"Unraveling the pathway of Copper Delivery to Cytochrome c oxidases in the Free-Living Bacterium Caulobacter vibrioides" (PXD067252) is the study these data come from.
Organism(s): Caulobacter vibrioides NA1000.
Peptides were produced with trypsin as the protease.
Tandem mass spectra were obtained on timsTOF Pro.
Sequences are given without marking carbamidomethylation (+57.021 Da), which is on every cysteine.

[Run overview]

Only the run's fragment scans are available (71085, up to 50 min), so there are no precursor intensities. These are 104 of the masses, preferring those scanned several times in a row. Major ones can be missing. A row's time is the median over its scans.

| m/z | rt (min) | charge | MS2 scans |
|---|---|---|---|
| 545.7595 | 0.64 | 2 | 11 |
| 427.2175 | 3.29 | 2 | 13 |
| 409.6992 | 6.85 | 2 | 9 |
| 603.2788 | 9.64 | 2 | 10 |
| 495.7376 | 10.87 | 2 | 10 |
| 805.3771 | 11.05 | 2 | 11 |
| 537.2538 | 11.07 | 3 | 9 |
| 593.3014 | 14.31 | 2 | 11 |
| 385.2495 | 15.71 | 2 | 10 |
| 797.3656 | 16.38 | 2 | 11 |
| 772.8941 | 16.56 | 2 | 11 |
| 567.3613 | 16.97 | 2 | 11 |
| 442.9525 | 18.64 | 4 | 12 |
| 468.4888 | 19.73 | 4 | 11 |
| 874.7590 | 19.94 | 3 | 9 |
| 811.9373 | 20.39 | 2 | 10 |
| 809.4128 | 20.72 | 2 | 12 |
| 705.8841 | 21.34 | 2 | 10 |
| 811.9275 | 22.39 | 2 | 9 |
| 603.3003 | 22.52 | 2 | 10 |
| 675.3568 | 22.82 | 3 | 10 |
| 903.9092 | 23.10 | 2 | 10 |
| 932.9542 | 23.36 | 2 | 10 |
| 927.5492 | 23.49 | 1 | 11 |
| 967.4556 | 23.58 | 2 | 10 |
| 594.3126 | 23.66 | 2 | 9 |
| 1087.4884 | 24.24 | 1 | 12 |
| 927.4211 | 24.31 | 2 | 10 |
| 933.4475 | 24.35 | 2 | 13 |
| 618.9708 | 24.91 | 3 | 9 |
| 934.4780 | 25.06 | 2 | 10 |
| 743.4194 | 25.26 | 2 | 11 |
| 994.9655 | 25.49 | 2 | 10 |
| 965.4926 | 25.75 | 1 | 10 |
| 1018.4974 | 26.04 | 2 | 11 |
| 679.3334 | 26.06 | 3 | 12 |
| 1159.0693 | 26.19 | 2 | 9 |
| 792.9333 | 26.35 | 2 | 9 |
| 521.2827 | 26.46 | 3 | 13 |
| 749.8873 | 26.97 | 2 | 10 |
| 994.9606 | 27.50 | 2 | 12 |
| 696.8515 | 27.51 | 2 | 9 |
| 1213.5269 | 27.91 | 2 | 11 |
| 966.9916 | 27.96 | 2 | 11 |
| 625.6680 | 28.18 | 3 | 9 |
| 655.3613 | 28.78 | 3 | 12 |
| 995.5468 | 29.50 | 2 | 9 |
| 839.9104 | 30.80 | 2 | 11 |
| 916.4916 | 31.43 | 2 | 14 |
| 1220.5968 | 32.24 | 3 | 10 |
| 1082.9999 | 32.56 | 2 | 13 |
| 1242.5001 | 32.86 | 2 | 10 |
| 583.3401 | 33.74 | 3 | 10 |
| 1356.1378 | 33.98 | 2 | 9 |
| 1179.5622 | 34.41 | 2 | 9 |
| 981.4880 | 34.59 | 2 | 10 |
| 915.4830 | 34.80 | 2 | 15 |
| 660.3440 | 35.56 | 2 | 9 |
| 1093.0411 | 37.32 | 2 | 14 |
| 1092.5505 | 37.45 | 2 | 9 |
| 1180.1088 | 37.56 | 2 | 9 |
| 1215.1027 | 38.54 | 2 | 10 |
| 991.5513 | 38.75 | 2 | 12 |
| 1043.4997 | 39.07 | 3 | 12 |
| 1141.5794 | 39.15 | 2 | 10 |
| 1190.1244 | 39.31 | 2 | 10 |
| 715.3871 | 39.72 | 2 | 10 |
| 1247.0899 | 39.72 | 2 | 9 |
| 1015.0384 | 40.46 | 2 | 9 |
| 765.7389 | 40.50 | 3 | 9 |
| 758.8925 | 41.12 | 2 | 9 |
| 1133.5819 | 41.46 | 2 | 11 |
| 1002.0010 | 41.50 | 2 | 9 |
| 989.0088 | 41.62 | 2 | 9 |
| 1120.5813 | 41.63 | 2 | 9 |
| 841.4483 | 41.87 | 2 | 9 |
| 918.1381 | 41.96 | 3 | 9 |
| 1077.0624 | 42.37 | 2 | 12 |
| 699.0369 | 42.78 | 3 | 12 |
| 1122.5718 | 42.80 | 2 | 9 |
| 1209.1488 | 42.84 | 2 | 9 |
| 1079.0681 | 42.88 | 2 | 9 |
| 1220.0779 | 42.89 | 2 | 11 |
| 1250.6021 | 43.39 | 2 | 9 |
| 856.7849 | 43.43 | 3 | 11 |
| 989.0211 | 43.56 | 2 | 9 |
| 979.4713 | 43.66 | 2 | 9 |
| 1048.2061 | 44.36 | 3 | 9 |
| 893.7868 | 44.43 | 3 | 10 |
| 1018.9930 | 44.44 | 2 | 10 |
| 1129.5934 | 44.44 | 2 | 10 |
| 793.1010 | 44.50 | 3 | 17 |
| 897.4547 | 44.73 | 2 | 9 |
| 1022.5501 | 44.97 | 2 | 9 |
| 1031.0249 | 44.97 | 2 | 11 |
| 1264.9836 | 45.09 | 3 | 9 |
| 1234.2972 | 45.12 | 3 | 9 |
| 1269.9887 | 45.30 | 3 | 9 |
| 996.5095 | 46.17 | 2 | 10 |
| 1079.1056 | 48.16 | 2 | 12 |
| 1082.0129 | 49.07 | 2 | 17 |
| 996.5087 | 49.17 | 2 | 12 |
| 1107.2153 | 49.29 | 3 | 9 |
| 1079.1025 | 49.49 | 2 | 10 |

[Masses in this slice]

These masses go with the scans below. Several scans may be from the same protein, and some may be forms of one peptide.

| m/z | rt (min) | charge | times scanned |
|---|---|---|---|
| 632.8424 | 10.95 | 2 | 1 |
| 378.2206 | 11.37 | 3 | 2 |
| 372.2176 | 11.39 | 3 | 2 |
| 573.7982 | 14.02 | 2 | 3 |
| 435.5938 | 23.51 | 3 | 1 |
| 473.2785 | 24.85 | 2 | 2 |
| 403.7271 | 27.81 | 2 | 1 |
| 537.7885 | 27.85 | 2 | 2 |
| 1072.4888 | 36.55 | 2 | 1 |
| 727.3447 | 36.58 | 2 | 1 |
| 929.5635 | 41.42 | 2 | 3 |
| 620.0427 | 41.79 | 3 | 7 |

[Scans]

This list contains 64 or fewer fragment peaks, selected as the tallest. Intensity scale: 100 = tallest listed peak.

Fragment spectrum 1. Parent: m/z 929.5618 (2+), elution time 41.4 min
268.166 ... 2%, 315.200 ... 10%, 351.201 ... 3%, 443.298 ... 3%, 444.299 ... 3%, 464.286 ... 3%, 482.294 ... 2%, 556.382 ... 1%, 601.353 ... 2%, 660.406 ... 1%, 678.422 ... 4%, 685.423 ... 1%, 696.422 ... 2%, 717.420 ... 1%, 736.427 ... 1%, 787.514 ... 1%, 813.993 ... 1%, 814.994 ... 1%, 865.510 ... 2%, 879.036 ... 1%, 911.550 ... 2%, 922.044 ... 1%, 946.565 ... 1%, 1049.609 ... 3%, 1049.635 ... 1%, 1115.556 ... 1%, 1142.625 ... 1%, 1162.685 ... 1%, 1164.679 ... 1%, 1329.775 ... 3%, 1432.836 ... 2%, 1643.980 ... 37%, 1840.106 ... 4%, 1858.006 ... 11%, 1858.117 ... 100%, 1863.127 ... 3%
Candidate sequences: {"TLPIGTIIHNIELKPAK": "99%"}
Fragment ions:
268.166 ... 2% "internal PIG", 315.200 ... 10% "y3+", 351.201 ... 3% "?", 443.298 ... 3% "y4+", 444.299 ... 3% "?", 464.286 ... 3% "b5-H2O+", 482.294 ... 2% "b5+", 556.382 ... 1% "y5+", 601.353 ... 2% "?", 660.406 ... 1% "?", 678.422 ... 4% "b7-H2O+", 685.423 ... 1% "y6+", 696.422 ... 2% "b7+", 717.420 ... 1% "y13++", 736.427 ... 1% "?", 787.514 ... 1% "?", 813.993 ... 1% "y15-NH3++", 814.994 ... 1% "?", 865.510 ... 2% "?", 879.036 ... 1% "y16++", 911.550 ... 2% "?", 922.044 ... 1% "?", 946.565 ... 1% "b9+", 1049.609 ... 3% "y9+", 1049.635 ... 1% "?", 1115.556 ... 1% "?", 1142.625 ... 1% "?", 1162.685 ... 1% "y10+", 1164.679 ... 1% "?", 1329.775 ... 3% "?", 1432.836 ... 2% "?", 1643.980 ... 37% "y15+", 1840.106 ... 4% "?", 1858.006 ... 11% "?", 1858.117 ... 100% "precursor+", 1863.127 ... 3% "?"

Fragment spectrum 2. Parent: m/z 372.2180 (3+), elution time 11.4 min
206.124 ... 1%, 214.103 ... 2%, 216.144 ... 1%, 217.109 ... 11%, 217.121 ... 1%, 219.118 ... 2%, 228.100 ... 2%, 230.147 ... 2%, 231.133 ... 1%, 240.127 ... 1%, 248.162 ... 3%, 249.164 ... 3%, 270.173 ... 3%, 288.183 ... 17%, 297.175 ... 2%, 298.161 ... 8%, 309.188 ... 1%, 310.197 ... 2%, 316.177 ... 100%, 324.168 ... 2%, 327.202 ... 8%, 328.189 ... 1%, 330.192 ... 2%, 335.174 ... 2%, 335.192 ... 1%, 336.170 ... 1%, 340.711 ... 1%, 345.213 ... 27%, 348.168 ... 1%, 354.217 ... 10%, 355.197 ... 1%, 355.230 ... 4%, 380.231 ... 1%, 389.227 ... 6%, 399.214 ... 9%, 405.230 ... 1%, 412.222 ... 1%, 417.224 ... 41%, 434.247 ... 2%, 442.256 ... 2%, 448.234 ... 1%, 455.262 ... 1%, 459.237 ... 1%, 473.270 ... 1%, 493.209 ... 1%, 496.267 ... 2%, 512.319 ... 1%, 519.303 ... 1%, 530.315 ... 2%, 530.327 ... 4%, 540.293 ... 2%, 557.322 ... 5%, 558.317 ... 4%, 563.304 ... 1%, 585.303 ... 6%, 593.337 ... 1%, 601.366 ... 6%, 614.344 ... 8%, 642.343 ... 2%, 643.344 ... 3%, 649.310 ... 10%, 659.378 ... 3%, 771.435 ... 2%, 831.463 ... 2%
Candidate sequences: unassigned

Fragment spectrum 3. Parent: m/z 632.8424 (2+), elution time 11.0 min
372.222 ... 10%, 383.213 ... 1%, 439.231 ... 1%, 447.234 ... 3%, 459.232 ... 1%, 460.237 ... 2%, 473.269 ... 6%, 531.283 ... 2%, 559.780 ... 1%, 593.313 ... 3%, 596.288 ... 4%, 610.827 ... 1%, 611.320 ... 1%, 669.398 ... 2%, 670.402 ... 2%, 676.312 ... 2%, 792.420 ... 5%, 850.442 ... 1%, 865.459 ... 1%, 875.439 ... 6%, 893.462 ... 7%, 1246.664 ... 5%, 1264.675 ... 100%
Candidate sequences: {"TSGGRHPVTPAGK": "99%"}
Fragment ions:
372.222 ... 10% "y4+", 383.213 ... 1% "?", 439.231 ... 1% "?", 447.234 ... 3% "b9++", 459.232 ... 1% "b5+", 460.237 ... 2% "?", 473.269 ... 6% "y5+", 531.283 ... 2% "b11++", 559.780 ... 1% "b12++", 593.313 ... 3% "?", 596.288 ... 4% "b6+", 610.827 ... 1% "?", 611.320 ... 1% "?", 669.398 ... 2% "y7+", 670.402 ... 2% "?", 676.312 ... 2% "b7-NH3+", 792.420 ... 5% "b8+", 850.442 ... 1% "?", 865.459 ... 1% "?", 875.439 ... 6% "b9-H2O+", 893.462 ... 7% "b9+", 1246.664 ... 5% "?", 1264.675 ... 100% "precursor+"

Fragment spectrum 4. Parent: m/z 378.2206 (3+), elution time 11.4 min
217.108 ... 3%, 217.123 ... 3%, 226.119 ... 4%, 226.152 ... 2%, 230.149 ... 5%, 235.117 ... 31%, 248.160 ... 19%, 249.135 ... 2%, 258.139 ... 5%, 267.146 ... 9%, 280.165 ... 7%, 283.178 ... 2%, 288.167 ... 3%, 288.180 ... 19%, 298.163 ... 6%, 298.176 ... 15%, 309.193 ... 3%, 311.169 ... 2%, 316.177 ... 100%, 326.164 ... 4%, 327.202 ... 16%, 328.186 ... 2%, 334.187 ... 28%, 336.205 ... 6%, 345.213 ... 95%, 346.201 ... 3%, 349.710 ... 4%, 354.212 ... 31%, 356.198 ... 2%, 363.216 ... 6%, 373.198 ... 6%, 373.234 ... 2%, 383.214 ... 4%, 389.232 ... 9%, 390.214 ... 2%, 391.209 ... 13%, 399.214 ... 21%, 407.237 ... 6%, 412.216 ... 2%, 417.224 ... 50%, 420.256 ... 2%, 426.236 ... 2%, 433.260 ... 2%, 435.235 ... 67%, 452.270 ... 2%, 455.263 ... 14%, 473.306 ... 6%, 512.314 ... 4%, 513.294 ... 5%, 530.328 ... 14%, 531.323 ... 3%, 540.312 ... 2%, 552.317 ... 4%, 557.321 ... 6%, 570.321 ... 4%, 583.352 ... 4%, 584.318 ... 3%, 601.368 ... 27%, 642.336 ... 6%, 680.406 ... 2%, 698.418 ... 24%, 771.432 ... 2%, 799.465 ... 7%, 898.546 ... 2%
Candidate sequences: {"HPVTPAGKPTK": "99%"}
Fragment ions:
217.108 ... 3% "b2-H2O+", 217.123 ... 3% "?", 226.119 ... 4% "internal PAG", 226.152 ... 2% "internal KP", 230.149 ... 5% "y2-H2O+", 235.117 ... 31% "b2+", 248.160 ... 19% "y2+", 249.135 ... 2% "?", 258.139 ... 5% "?", 267.146 ... 9% "?", 280.165 ... 7% "internal PVT-H2O", 283.178 ... 2% "internal GKP", 288.167 ... 3% "?", 288.180 ... 19% "?", 298.163 ... 6% "?", 298.176 ... 15% "internal PVT", 309.193 ... 3% "?", 311.169 ... 2% "?", 316.177 ... 100% "b3-H2O+", 326.164 ... 4% "?", 327.202 ... 16% "y3-H2O+", 328.186 ... 2% "y3-NH3+", 334.187 ... 28% "b3+", 336.205 ... 6% "?", 345.213 ... 95% "y3+", 346.201 ... 3% "?", 349.710 ... 4% "y7++", 354.212 ... 31% "internal PAGK", 356.198 ... 2% "?", 363.216 ... 6% "?", 373.198 ... 6% "?", 373.234 ... 2% "?", 383.214 ... 4% "?", 389.232 ... 9% "?", 390.214 ... 2% "?", 391.209 ... 13% "?", 399.214 ... 21% "?", 407.237 ... 6% "a4+", 412.216 ... 2% "?", 417.224 ... 50% "b4-H2O+", 420.256 ... 2% "?", 426.236 ... 2% "?", 433.260 ... 2% "?", 435.235 ... 67% "b4+", 452.270 ... 2% "?", 455.263 ... 14% "?", 473.306 ... 6% "y4+", 512.314 ... 4% "y5-H2O+", 513.294 ... 5% "?", 530.328 ... 14% "y5+", 531.323 ... 3% "?", 540.312 ... 2% "?", 552.317 ... 4% "internal PAGKPT", 557.321 ... 6% "?", 570.321 ... 4% "?", 583.352 ... 4% "y6-H2O+", 584.318 ... 3% "?", 601.368 ... 27% "y6+", 642.336 ... 6% "b7-H2O+", 680.406 ... 2% "y7-H2O+", 698.418 ... 24% "y7+", 771.432 ... 2% "?", 799.465 ... 7% "y8+", 898.546 ... 2% "?"

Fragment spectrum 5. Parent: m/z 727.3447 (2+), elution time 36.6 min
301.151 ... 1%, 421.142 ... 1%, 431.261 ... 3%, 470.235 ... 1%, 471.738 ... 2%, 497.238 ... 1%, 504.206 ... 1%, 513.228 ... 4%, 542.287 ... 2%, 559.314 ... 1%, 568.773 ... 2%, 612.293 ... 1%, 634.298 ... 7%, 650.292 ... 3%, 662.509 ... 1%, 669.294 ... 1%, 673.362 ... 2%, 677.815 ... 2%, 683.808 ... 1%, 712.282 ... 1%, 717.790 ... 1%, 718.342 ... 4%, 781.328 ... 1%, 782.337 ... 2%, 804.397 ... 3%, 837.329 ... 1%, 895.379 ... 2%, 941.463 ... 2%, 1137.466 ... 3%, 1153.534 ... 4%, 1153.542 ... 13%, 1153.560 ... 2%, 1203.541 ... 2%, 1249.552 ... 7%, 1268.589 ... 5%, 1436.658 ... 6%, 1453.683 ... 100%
Candidate sequences: {"VSNPDHMNQNLGK": "99%"}
Fragment ions:
301.151 ... 1% "b3+", 421.142 ... 1% "?", 431.261 ... 3% "y4+", 470.235 ... 1% "internal NQNL", 471.738 ... 2% "?", 497.238 ... 1% "?", 504.206 ... 1% "?", 513.228 ... 4% "b5+", 542.287 ... 2% "y5-NH3+", 559.314 ... 1% "y5+", 568.773 ... 2% "?", 612.293 ... 1% "?", 634.298 ... 7% "y11++", 650.292 ... 3% "b6+", 662.509 ... 1% "?", 669.294 ... 1% "y12-NH3++", 673.362 ... 2% "y6+", 677.815 ... 2% "y12++", 683.808 ... 1% "?", 712.282 ... 1% "?", 717.790 ... 1% "?", 718.342 ... 4% "precursor-H2O++", 781.328 ... 1% "b7+", 782.337 ... 2% "?", 804.397 ... 3% "y7+", 837.329 ... 1% "?", 895.379 ... 2% "b8+", 941.463 ... 2% "y8+", 1137.466 ... 3% "b10+", 1153.534 ... 4% "?", 1153.542 ... 13% "y10+", 1153.560 ... 2% "?", 1203.541 ... 2% "?", 1249.552 ... 7% "y11-H2O+", 1268.589 ... 5% "?", 1436.658 ... 6% "?", 1453.683 ... 100% "precursor+"

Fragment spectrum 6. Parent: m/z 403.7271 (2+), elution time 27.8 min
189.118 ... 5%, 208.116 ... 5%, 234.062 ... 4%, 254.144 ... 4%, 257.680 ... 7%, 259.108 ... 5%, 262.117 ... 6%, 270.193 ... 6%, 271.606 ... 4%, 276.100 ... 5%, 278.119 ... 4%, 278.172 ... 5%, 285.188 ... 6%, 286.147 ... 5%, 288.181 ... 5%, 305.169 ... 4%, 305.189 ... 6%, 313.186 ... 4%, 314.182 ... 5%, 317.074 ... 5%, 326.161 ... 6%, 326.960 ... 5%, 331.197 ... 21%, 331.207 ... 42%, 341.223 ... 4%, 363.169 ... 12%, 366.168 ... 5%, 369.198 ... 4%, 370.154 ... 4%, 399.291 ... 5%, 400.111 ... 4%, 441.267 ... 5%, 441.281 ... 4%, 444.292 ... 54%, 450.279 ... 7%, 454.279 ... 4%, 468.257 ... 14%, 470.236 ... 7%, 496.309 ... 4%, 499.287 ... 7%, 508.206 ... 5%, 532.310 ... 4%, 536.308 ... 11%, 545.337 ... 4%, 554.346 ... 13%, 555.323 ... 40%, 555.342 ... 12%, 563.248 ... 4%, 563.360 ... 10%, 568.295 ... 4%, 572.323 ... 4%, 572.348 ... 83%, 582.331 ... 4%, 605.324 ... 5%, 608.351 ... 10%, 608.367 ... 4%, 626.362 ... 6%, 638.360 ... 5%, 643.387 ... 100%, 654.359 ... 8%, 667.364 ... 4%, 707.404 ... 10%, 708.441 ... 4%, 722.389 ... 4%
Candidate sequences: {"YAQLVGR": "95%"}
Fragment ions:
189.118 ... 5% "?", 208.116 ... 5% "?", 234.062 ... 4% "?", 254.144 ... 4% "?", 257.680 ... 7% "?", 259.108 ... 5% "?", 262.117 ... 6% "?", 270.193 ... 6% "?", 271.606 ... 4% "?", 276.100 ... 5% "?", 278.119 ... 4% "?", 278.172 ... 5% "?", 285.188 ... 6% "?", 286.147 ... 5% "?", 288.181 ... 5% "?", 305.169 ... 4% "?", 305.189 ... 6% "?", 313.186 ... 4% "internal AQL", 314.182 ... 5% "y3-NH3+", 317.074 ... 5% "?", 326.161 ... 6% "?", 326.960 ... 5% "?", 331.197 ... 21% "?", 331.207 ... 42% "y3+", 341.223 ... 4% "?", 363.169 ... 12% "b3+", 366.168 ... 5% "?", 369.198 ... 4% "?", 370.154 ... 4% "?", 399.291 ... 5% "?", 400.111 ... 4% "?", 441.267 ... 5% "?", 441.281 ... 4% "?", 444.292 ... 54% "y4+", 450.279 ... 7% "?", 454.279 ... 4% "?", 468.257 ... 14% "?", 470.236 ... 7% "?", 496.309 ... 4% "?", 499.287 ... 7% "?", 508.206 ... 5% "?", 532.310 ... 4% "?", 536.308 ... 11% "?", 545.337 ... 4% "?", 554.346 ... 13% "?", 555.323 ... 40% "y5-NH3+", 555.342 ... 12% "?", 563.248 ... 4% "?", 563.360 ... 10% "?", 568.295 ... 4% "?", 572.323 ... 4% "?", 572.348 ... 83% "y5+", 582.331 ... 4% "?", 605.324 ... 5% "?", 608.351 ... 10% "?", 608.367 ... 4% "?", 626.362 ... 6% "y6-NH3+", 638.360 ... 5% "?", 643.387 ... 100% "y6+", 654.359 ... 8% "?", 667.364 ... 4% "?", 707.404 ... 10% "?", 708.441 ... 4% "?", 722.389 ... 4% "?"

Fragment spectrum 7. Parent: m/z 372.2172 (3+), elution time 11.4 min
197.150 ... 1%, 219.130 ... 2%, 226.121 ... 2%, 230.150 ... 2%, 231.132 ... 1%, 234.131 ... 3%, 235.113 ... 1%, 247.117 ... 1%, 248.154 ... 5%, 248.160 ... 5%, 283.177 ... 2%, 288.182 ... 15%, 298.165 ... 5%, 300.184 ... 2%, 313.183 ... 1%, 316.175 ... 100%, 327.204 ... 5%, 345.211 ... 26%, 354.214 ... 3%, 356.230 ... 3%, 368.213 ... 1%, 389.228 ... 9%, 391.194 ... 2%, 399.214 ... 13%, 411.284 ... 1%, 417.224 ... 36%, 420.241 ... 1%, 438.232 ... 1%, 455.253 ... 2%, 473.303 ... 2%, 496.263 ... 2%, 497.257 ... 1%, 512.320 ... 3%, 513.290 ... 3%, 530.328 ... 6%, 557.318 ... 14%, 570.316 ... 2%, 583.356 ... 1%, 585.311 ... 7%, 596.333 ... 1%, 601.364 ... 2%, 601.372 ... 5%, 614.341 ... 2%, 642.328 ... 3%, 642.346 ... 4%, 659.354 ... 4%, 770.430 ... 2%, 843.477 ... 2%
Candidate sequences: {"HPVT[-18.0106]PAGKPTK": "40%"}
Fragment ions:
197.150 ... 1% "?", 219.130 ... 2% "?", 226.121 ... 2% "?", 230.150 ... 2% "y2-H2O+", 231.132 ... 1% "y2-NH3+", 234.131 ... 3% "?", 235.113 ... 1% "?", 247.117 ... 1% "?", 248.154 ... 5% "?", 248.160 ... 5% "y2+", 283.177 ... 2% "internal GKP", 288.182 ... 15% "?", 298.165 ... 5% "?", 300.184 ... 2% "?", 313.183 ... 1% "?", 316.175 ... 100% "b3-H2O+", 327.204 ... 5% "y3-H2O+", 345.211 ... 26% "y3+", 354.214 ... 3% "internal PAGK", 356.230 ... 3% "?", 368.213 ... 1% "?", 389.228 ... 9% "a4+", 391.194 ... 2% "?", 399.214 ... 13% "b4-H2O+", 411.284 ... 1% "?", 417.224 ... 36% "b4+", 420.241 ... 1% "?", 438.232 ... 1% "?", 455.253 ... 2% "?", 473.303 ... 2% "y4+", 496.263 ... 2% "b5-H2O+", 497.257 ... 1% "?", 512.320 ... 3% "y5-H2O+", 513.290 ... 3% "?", 530.328 ... 6% "y5+", 557.318 ... 14% "a6+", 570.316 ... 2% "?", 583.356 ... 1% "y6-H2O+", 585.311 ... 7% "b6+", 596.333 ... 1% "?", 601.364 ... 2% "y6+", 601.372 ... 5% "?", 614.341 ... 2% "a7+", 642.328 ... 3% "b7+", 642.346 ... 4% "?", 659.354 ... 4% "?", 770.430 ... 2% "b8+", 843.477 ... 2% "?"

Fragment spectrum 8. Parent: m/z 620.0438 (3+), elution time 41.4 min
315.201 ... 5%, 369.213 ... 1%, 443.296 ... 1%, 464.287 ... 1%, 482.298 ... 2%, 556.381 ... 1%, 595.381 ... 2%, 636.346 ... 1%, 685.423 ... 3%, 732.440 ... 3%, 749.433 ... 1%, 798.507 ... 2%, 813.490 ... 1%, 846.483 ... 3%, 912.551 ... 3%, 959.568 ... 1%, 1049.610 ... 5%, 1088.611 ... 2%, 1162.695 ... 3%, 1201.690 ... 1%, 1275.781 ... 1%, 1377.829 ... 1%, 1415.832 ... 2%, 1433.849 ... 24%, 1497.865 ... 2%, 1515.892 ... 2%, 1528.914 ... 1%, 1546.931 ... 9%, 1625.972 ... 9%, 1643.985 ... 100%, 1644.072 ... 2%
Same neutral mass as scan 1, at another charge and at about the same time. The peaks in common include scan 1's b5+, y3+, y4+, y5+, y6+, y9+, y10+ and y15+.
Candidate sequences: {"TLPIGTIIHNIELKPAK": "99%"}
Fragment ions:
315.201 ... 5% "y3+", 369.213 ... 1% "internal PIGT", 443.296 ... 1% "y4+", 464.287 ... 1% "b5-H2O+", 482.298 ... 2% "b5+", 556.381 ... 1% "y5+", 595.381 ... 2% "internal PIGTII", 636.346 ... 1% "?", 685.423 ... 3% "y6+", 732.440 ... 3% "?", 749.433 ... 1% "?", 798.507 ... 2% "y7+", 813.490 ... 1% "y15-H2O++", 846.483 ... 3% "?", 912.551 ... 3% "y8+", 959.568 ... 1% "?", 1049.610 ... 5% "y9+", 1088.611 ... 2% "?", 1162.695 ... 3% "y10+", 1201.690 ... 1% "?", 1275.781 ... 1% "y11+", 1377.829 ... 1% "?", 1415.832 ... 2% "b13+", 1433.849 ... 24% "y13+", 1497.865 ... 2% "?", 1515.892 ... 2% "?", 1528.914 ... 1% "y14-H2O+", 1546.931 ... 9% "y14+", 1625.972 ... 9% "y15-H2O+", 1643.985 ... 100% "y15+", 1644.072 ... 2% "?"

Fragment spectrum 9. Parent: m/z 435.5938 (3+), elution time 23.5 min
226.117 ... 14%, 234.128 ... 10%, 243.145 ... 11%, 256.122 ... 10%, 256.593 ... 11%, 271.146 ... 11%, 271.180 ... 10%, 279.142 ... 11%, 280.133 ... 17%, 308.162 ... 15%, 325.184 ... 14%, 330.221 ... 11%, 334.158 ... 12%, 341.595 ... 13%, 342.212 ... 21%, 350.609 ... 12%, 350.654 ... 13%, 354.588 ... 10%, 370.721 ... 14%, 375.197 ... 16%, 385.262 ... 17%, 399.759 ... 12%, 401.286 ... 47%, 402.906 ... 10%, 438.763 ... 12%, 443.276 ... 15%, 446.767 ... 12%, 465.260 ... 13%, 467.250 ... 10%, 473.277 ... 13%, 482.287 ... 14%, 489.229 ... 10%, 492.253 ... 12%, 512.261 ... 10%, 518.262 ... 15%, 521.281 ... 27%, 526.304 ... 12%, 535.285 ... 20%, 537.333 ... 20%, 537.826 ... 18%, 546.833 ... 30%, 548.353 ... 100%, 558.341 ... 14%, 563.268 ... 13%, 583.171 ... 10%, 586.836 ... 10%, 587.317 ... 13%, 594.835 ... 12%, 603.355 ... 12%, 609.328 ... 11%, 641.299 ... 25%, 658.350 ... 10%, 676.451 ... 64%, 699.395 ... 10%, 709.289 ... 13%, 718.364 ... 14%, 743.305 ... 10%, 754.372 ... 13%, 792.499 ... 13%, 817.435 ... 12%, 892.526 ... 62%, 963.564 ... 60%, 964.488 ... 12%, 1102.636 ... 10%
Candidate sequences: {"VNKATDKFIIR": "99%"}
Fragment ions:
226.117 ... 14% "?", 234.128 ... 10% "?", 243.145 ... 11% "internal NK", 256.122 ... 10% "?", 256.593 ... 11% "?", 271.146 ... 11% "?", 271.180 ... 10% "y2-NH3+", 279.142 ... 11% "?", 280.133 ... 17% "?", 308.162 ... 15% "?", 325.184 ... 14% "b3-NH3+", 330.221 ... 11% "?", 334.158 ... 12% "?", 341.595 ... 13% "?", 342.212 ... 21% "b3+", 350.609 ... 12% "?", 350.654 ... 13% "?", 354.588 ... 10% "?", 370.721 ... 14% "?", 375.197 ... 16% "?", 385.262 ... 17% "?", 399.759 ... 12% "?", 401.286 ... 47% "y3+", 402.906 ... 10% "?", 438.763 ... 12% "?", 443.276 ... 15% "?", 446.767 ... 12% "y7++", 465.260 ... 13% "?", 467.250 ... 10% "?", 473.277 ... 13% "y8-H2O++", 482.287 ... 14% "y8++", 489.229 ... 10% "?", 492.253 ... 12% "?", 512.261 ... 10% "?", 518.262 ... 15% "?", 521.281 ... 27% "?", 526.304 ... 12% "?", 535.285 ... 20% "?", 537.333 ... 20% "y9-H2O++", 537.826 ... 18% "y9-NH3++", 546.833 ... 30% "?", 548.353 ... 100% "y4+", 558.341 ... 14% "?", 563.268 ... 13% "?", 583.171 ... 10% "?", 586.836 ... 10% "?", 587.317 ... 13% "?", 594.835 ... 12% "y10-NH3++", 603.355 ... 12% "y10++", 609.328 ... 11% "?", 641.299 ... 25% "?", 658.350 ... 10% "?", 676.451 ... 64% "y5+", 699.395 ... 10% "?", 709.289 ... 13% "?", 718.364 ... 14% "?", 743.305 ... 10% "?", 754.372 ... 13% "?", 792.499 ... 13% "?", 817.435 ... 12% "?", 892.526 ... 62% "y7+", 963.564 ... 60% "y8+", 964.488 ... 12% "?", 1102.636 ... 10% "?"

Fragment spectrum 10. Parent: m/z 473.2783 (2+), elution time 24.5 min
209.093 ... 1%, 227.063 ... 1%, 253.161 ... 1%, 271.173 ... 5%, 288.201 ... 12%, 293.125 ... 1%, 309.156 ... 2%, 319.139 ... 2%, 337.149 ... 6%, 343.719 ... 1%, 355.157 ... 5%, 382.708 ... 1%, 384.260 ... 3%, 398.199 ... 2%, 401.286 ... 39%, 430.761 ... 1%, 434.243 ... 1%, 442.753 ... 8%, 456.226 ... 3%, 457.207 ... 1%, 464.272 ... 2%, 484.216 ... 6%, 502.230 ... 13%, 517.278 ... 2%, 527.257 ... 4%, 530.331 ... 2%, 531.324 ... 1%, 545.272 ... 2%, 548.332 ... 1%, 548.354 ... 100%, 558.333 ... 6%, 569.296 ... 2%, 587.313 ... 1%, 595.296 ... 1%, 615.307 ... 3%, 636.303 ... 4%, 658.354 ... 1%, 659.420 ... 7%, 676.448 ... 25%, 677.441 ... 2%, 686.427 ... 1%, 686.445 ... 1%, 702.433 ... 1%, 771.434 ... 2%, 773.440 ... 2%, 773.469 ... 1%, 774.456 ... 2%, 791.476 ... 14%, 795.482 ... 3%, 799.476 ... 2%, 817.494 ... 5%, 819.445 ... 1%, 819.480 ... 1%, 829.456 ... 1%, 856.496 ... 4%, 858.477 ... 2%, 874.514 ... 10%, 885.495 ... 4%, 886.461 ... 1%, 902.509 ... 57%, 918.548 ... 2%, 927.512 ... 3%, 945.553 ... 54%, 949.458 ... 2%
Against scan 9, this peptide measures about 359.22 Da lighter. The peaks in common include that scan's y3+, y4+ and y5+.
Candidate sequences: {"AT[-18.0106]DKFIIR": "90%"}
Fragment ions:
209.093 ... 1% "?", 227.063 ... 1% "?", 253.161 ... 1% "?", 271.173 ... 5% "y2-NH3+", 288.201 ... 12% "y2+", 293.125 ... 1% "?", 309.156 ... 2% "?", 319.139 ... 2% "?", 337.149 ... 6% "?", 343.719 ... 1% "?", 355.157 ... 5% "?", 382.708 ... 1% "?", 384.260 ... 3% "y3-NH3+", 398.199 ... 2% "b4+", 401.286 ... 39% "y3+", 430.761 ... 1% "?", 434.243 ... 1% "?", 442.753 ... 8% "?", 456.226 ... 3% "?", 457.207 ... 1% "?", 464.272 ... 2% "precursor-H2O++", 484.216 ... 6% "?", 502.230 ... 13% "?", 517.278 ... 2% "a5+", 527.257 ... 4% "b5-H2O+", 530.331 ... 2% "?", 531.324 ... 1% "y4-NH3+", 545.272 ... 2% "b5+", 548.332 ... 1% "?", 548.354 ... 100% "y4+", 558.333 ... 6% "?", 569.296 ... 2% "?", 587.313 ... 1% "?", 595.296 ... 1% "?", 615.307 ... 3% "?", 636.303 ... 4% "?", 658.354 ... 1% "b6+", 659.420 ... 7% "y5-NH3+", 676.448 ... 25% "y5+", 677.441 ... 2% "?", 686.427 ... 1% "?", 686.445 ... 1% "?", 702.433 ... 1% "?", 771.434 ... 2% "b7+", 773.440 ... 2% "?", 773.469 ... 1% "y6-H2O+", 774.456 ... 2% "?", 791.476 ... 14% "y6+", 795.482 ... 3% "?", 799.476 ... 2% "?", 817.494 ... 5% "?", 819.445 ... 1% "?", 819.480 ... 1% "?", 829.456 ... 1% "?", 856.496 ... 4% "y7-H2O+", 858.477 ... 2% "?", 874.514 ... 10% "y7+", 885.495 ... 4% "?", 886.461 ... 1% "?", 902.509 ... 57% "?", 918.548 ... 2% "?", 927.512 ... 3% "?", 945.553 ... 54% "precursor+", 949.458 ... 2% "?"

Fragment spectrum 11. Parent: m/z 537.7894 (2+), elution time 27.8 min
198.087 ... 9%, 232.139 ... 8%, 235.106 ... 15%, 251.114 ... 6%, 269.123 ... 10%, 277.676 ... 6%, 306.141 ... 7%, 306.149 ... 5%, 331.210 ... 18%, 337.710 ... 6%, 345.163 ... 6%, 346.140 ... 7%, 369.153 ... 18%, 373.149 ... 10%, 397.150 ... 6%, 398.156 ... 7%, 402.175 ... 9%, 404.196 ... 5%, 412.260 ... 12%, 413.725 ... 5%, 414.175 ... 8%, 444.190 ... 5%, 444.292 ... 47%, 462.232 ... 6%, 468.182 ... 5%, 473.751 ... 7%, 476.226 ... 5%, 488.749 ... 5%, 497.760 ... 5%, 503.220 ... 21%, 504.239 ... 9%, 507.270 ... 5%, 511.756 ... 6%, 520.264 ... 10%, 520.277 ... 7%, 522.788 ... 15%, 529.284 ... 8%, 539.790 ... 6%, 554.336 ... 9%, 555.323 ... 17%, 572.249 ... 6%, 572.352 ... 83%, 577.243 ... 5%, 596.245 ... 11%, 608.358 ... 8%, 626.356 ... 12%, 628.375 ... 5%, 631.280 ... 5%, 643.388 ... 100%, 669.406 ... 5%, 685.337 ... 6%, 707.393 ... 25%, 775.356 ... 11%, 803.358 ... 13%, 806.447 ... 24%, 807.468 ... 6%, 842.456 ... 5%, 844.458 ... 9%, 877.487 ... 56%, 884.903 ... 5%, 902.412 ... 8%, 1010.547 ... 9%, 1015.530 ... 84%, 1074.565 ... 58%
Compared with scan 6, the neutral mass is about 268.12 Da heavier. Shared peaks include that scan's y3+, y4+, y5+ and y6+. Moved by the same mass: scan 6's b3+ to 631.280 (b7+ here).
Candidate sequences: {"S[-18.0106]AGAYAQLVGR": "85%"}
Fragment ions:
198.087 ... 9% "b3+", 232.139 ... 8% "y2+", 235.106 ... 15% "internal AY", 251.114 ... 6% "b4-H2O+", 269.123 ... 10% "b4+", 277.676 ... 6% "?", 306.141 ... 7% "?", 306.149 ... 5% "?", 331.210 ... 18% "y3+", 337.710 ... 6% "?", 345.163 ... 6% "?", 346.140 ... 7% "?", 369.153 ... 18% "?", 373.149 ... 10% "?", 397.150 ... 6% "?", 398.156 ... 7% "?", 402.175 ... 9% "?", 404.196 ... 5% "?", 412.260 ... 12% "?", 413.725 ... 5% "?", 414.175 ... 8% "b5-H2O+", 444.190 ... 5% "?", 444.292 ... 47% "y4+", 462.232 ... 6% "?", 468.182 ... 5% "?", 473.751 ... 7% "?", 476.226 ... 5% "?", 488.749 ... 5% "?", 497.760 ... 5% "?", 503.220 ... 21% "b6+", 504.239 ... 9% "?", 507.270 ... 5% "?", 511.756 ... 6% "?", 520.264 ... 10% "?", 520.277 ... 7% "?", 522.788 ... 15% "?", 529.284 ... 8% "precursor-NH3++", 539.790 ... 6% "?", 554.336 ... 9% "?", 555.323 ... 17% "y5-NH3+", 572.249 ... 6% "?", 572.352 ... 83% "y5+", 577.243 ... 5% "?", 596.245 ... 11% "?", 608.358 ... 8% "?", 626.356 ... 12% "y6-NH3+", 628.375 ... 5% "?", 631.280 ... 5% "b7+", 643.388 ... 100% "y6+", 669.406 ... 5% "?", 685.337 ... 6% "?", 707.393 ... 25% "?", 775.356 ... 11% "?", 803.358 ... 13% "?", 806.447 ... 24% "y7+", 807.468 ... 6% "?", 842.456 ... 5% "?", 844.458 ... 9% "?", 877.487 ... 56% "y8+", 884.903 ... 5% "?", 902.412 ... 8% "?", 1010.547 ... 9% "?", 1015.530 ... 84% "?", 1074.565 ... 58% "precursor+"

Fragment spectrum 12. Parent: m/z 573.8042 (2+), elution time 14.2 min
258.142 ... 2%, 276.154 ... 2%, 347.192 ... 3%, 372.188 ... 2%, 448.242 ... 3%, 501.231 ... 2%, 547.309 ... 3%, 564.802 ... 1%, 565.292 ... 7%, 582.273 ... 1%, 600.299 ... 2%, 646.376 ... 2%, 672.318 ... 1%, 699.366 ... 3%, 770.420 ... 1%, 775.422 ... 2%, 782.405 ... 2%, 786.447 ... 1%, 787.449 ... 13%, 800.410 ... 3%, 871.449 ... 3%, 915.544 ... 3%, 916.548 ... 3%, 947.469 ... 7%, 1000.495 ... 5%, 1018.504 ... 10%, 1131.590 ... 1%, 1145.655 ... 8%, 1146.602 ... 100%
Candidate sequences: {"KAGDEVVTAEK": "99%"}
Fragment ions:
258.142 ... 2% "y2-H2O+", 276.154 ... 2% "y2+", 347.192 ... 3% "y3+", 372.188 ... 2% "b4+", 448.242 ... 3% "y4+", 501.231 ... 2% "b5+", 547.309 ... 3% "y5+", 564.802 ... 1% "precursor-H2O++", 565.292 ... 7% "precursor-NH3++", 582.273 ... 1% "?", 600.299 ... 2% "b6+", 646.376 ... 2% "y6+", 672.318 ... 1% "?", 699.366 ... 3% "b7+", 770.420 ... 1% "?", 775.422 ... 2% "y7+", 782.405 ... 2% "b8-H2O+", 786.447 ... 1% "?", 787.449 ... 13% "?", 800.410 ... 3% "b8+", 871.449 ... 3% "b9+", 915.544 ... 3% "?", 916.548 ... 3% "?", 947.469 ... 7% "y9+", 1000.495 ... 5% "b10+", 1018.504 ... 10% "y10+", 1131.590 ... 1% "?", 1145.655 ... 8% "?", 1146.602 ... 100% "precursor+"

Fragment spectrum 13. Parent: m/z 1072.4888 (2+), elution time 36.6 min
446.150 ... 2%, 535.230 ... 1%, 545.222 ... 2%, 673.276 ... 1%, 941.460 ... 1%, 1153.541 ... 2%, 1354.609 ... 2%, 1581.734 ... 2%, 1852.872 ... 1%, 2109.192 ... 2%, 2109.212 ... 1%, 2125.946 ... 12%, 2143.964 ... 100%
Candidate sequences: {"CMATVGAVSNPDHMNQNLGK": "90%"}
Fragment ions:
446.150 ... 2% "b4-H2O+", 535.230 ... 1% "?", 545.222 ... 2% "b5-H2O+", 673.276 ... 1% "b7-H2O+", 941.460 ... 1% "y8+", 1153.541 ... 2% "y10+", 1354.609 ... 2% "y12+", 1581.734 ... 2% "y15+", 1852.872 ... 1% "y18+", 2109.192 ... 2% "?", 2109.212 ... 1% "?", 2125.946 ... 12% "?", 2143.964 ... 100% "precursor+"

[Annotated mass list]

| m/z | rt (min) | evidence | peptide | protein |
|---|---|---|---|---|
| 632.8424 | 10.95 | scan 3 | TSGGRHPVTPAGK | rplB |
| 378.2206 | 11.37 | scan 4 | HPVTPAGKPTK | rplB |
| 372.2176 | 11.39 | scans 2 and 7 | HPVT[-18.0106]PAGKPTK (only a guess) | rplB, if the peptide is right |
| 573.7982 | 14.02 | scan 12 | KAGDEVVTAEK | rplB |
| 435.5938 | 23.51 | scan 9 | VNKATDKFIIR | rplB |
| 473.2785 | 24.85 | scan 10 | AT[-18.0106]DKFIIR | rplB |
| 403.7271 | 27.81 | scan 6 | YAQLVGR | rplB |
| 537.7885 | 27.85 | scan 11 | S[-18.0106]AGAYAQLVGR | rplB |
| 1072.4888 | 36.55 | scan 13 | CMATVGAVSNPDHMNQNLGK | rplB |
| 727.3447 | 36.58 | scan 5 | VSNPDHMNQNLGK | rplB |
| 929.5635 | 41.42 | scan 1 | TLPIGTIIHNIELKPAK | rplB |
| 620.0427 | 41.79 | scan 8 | TLPIGTIIHNIELKPAK | rplB |

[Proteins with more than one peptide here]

- Scans 1, 3, 4, 5, 6, 8, 9, 10, 11, 12 and 13: 10 peptides of Large ribosomal subunit protein uL2 (rplB, B8H4D7). These scans cover residues 111-121, 134-150, 157-167, 188-207, 239-254 and 260-270 of its 279 residues. Scan 7 may belong here too.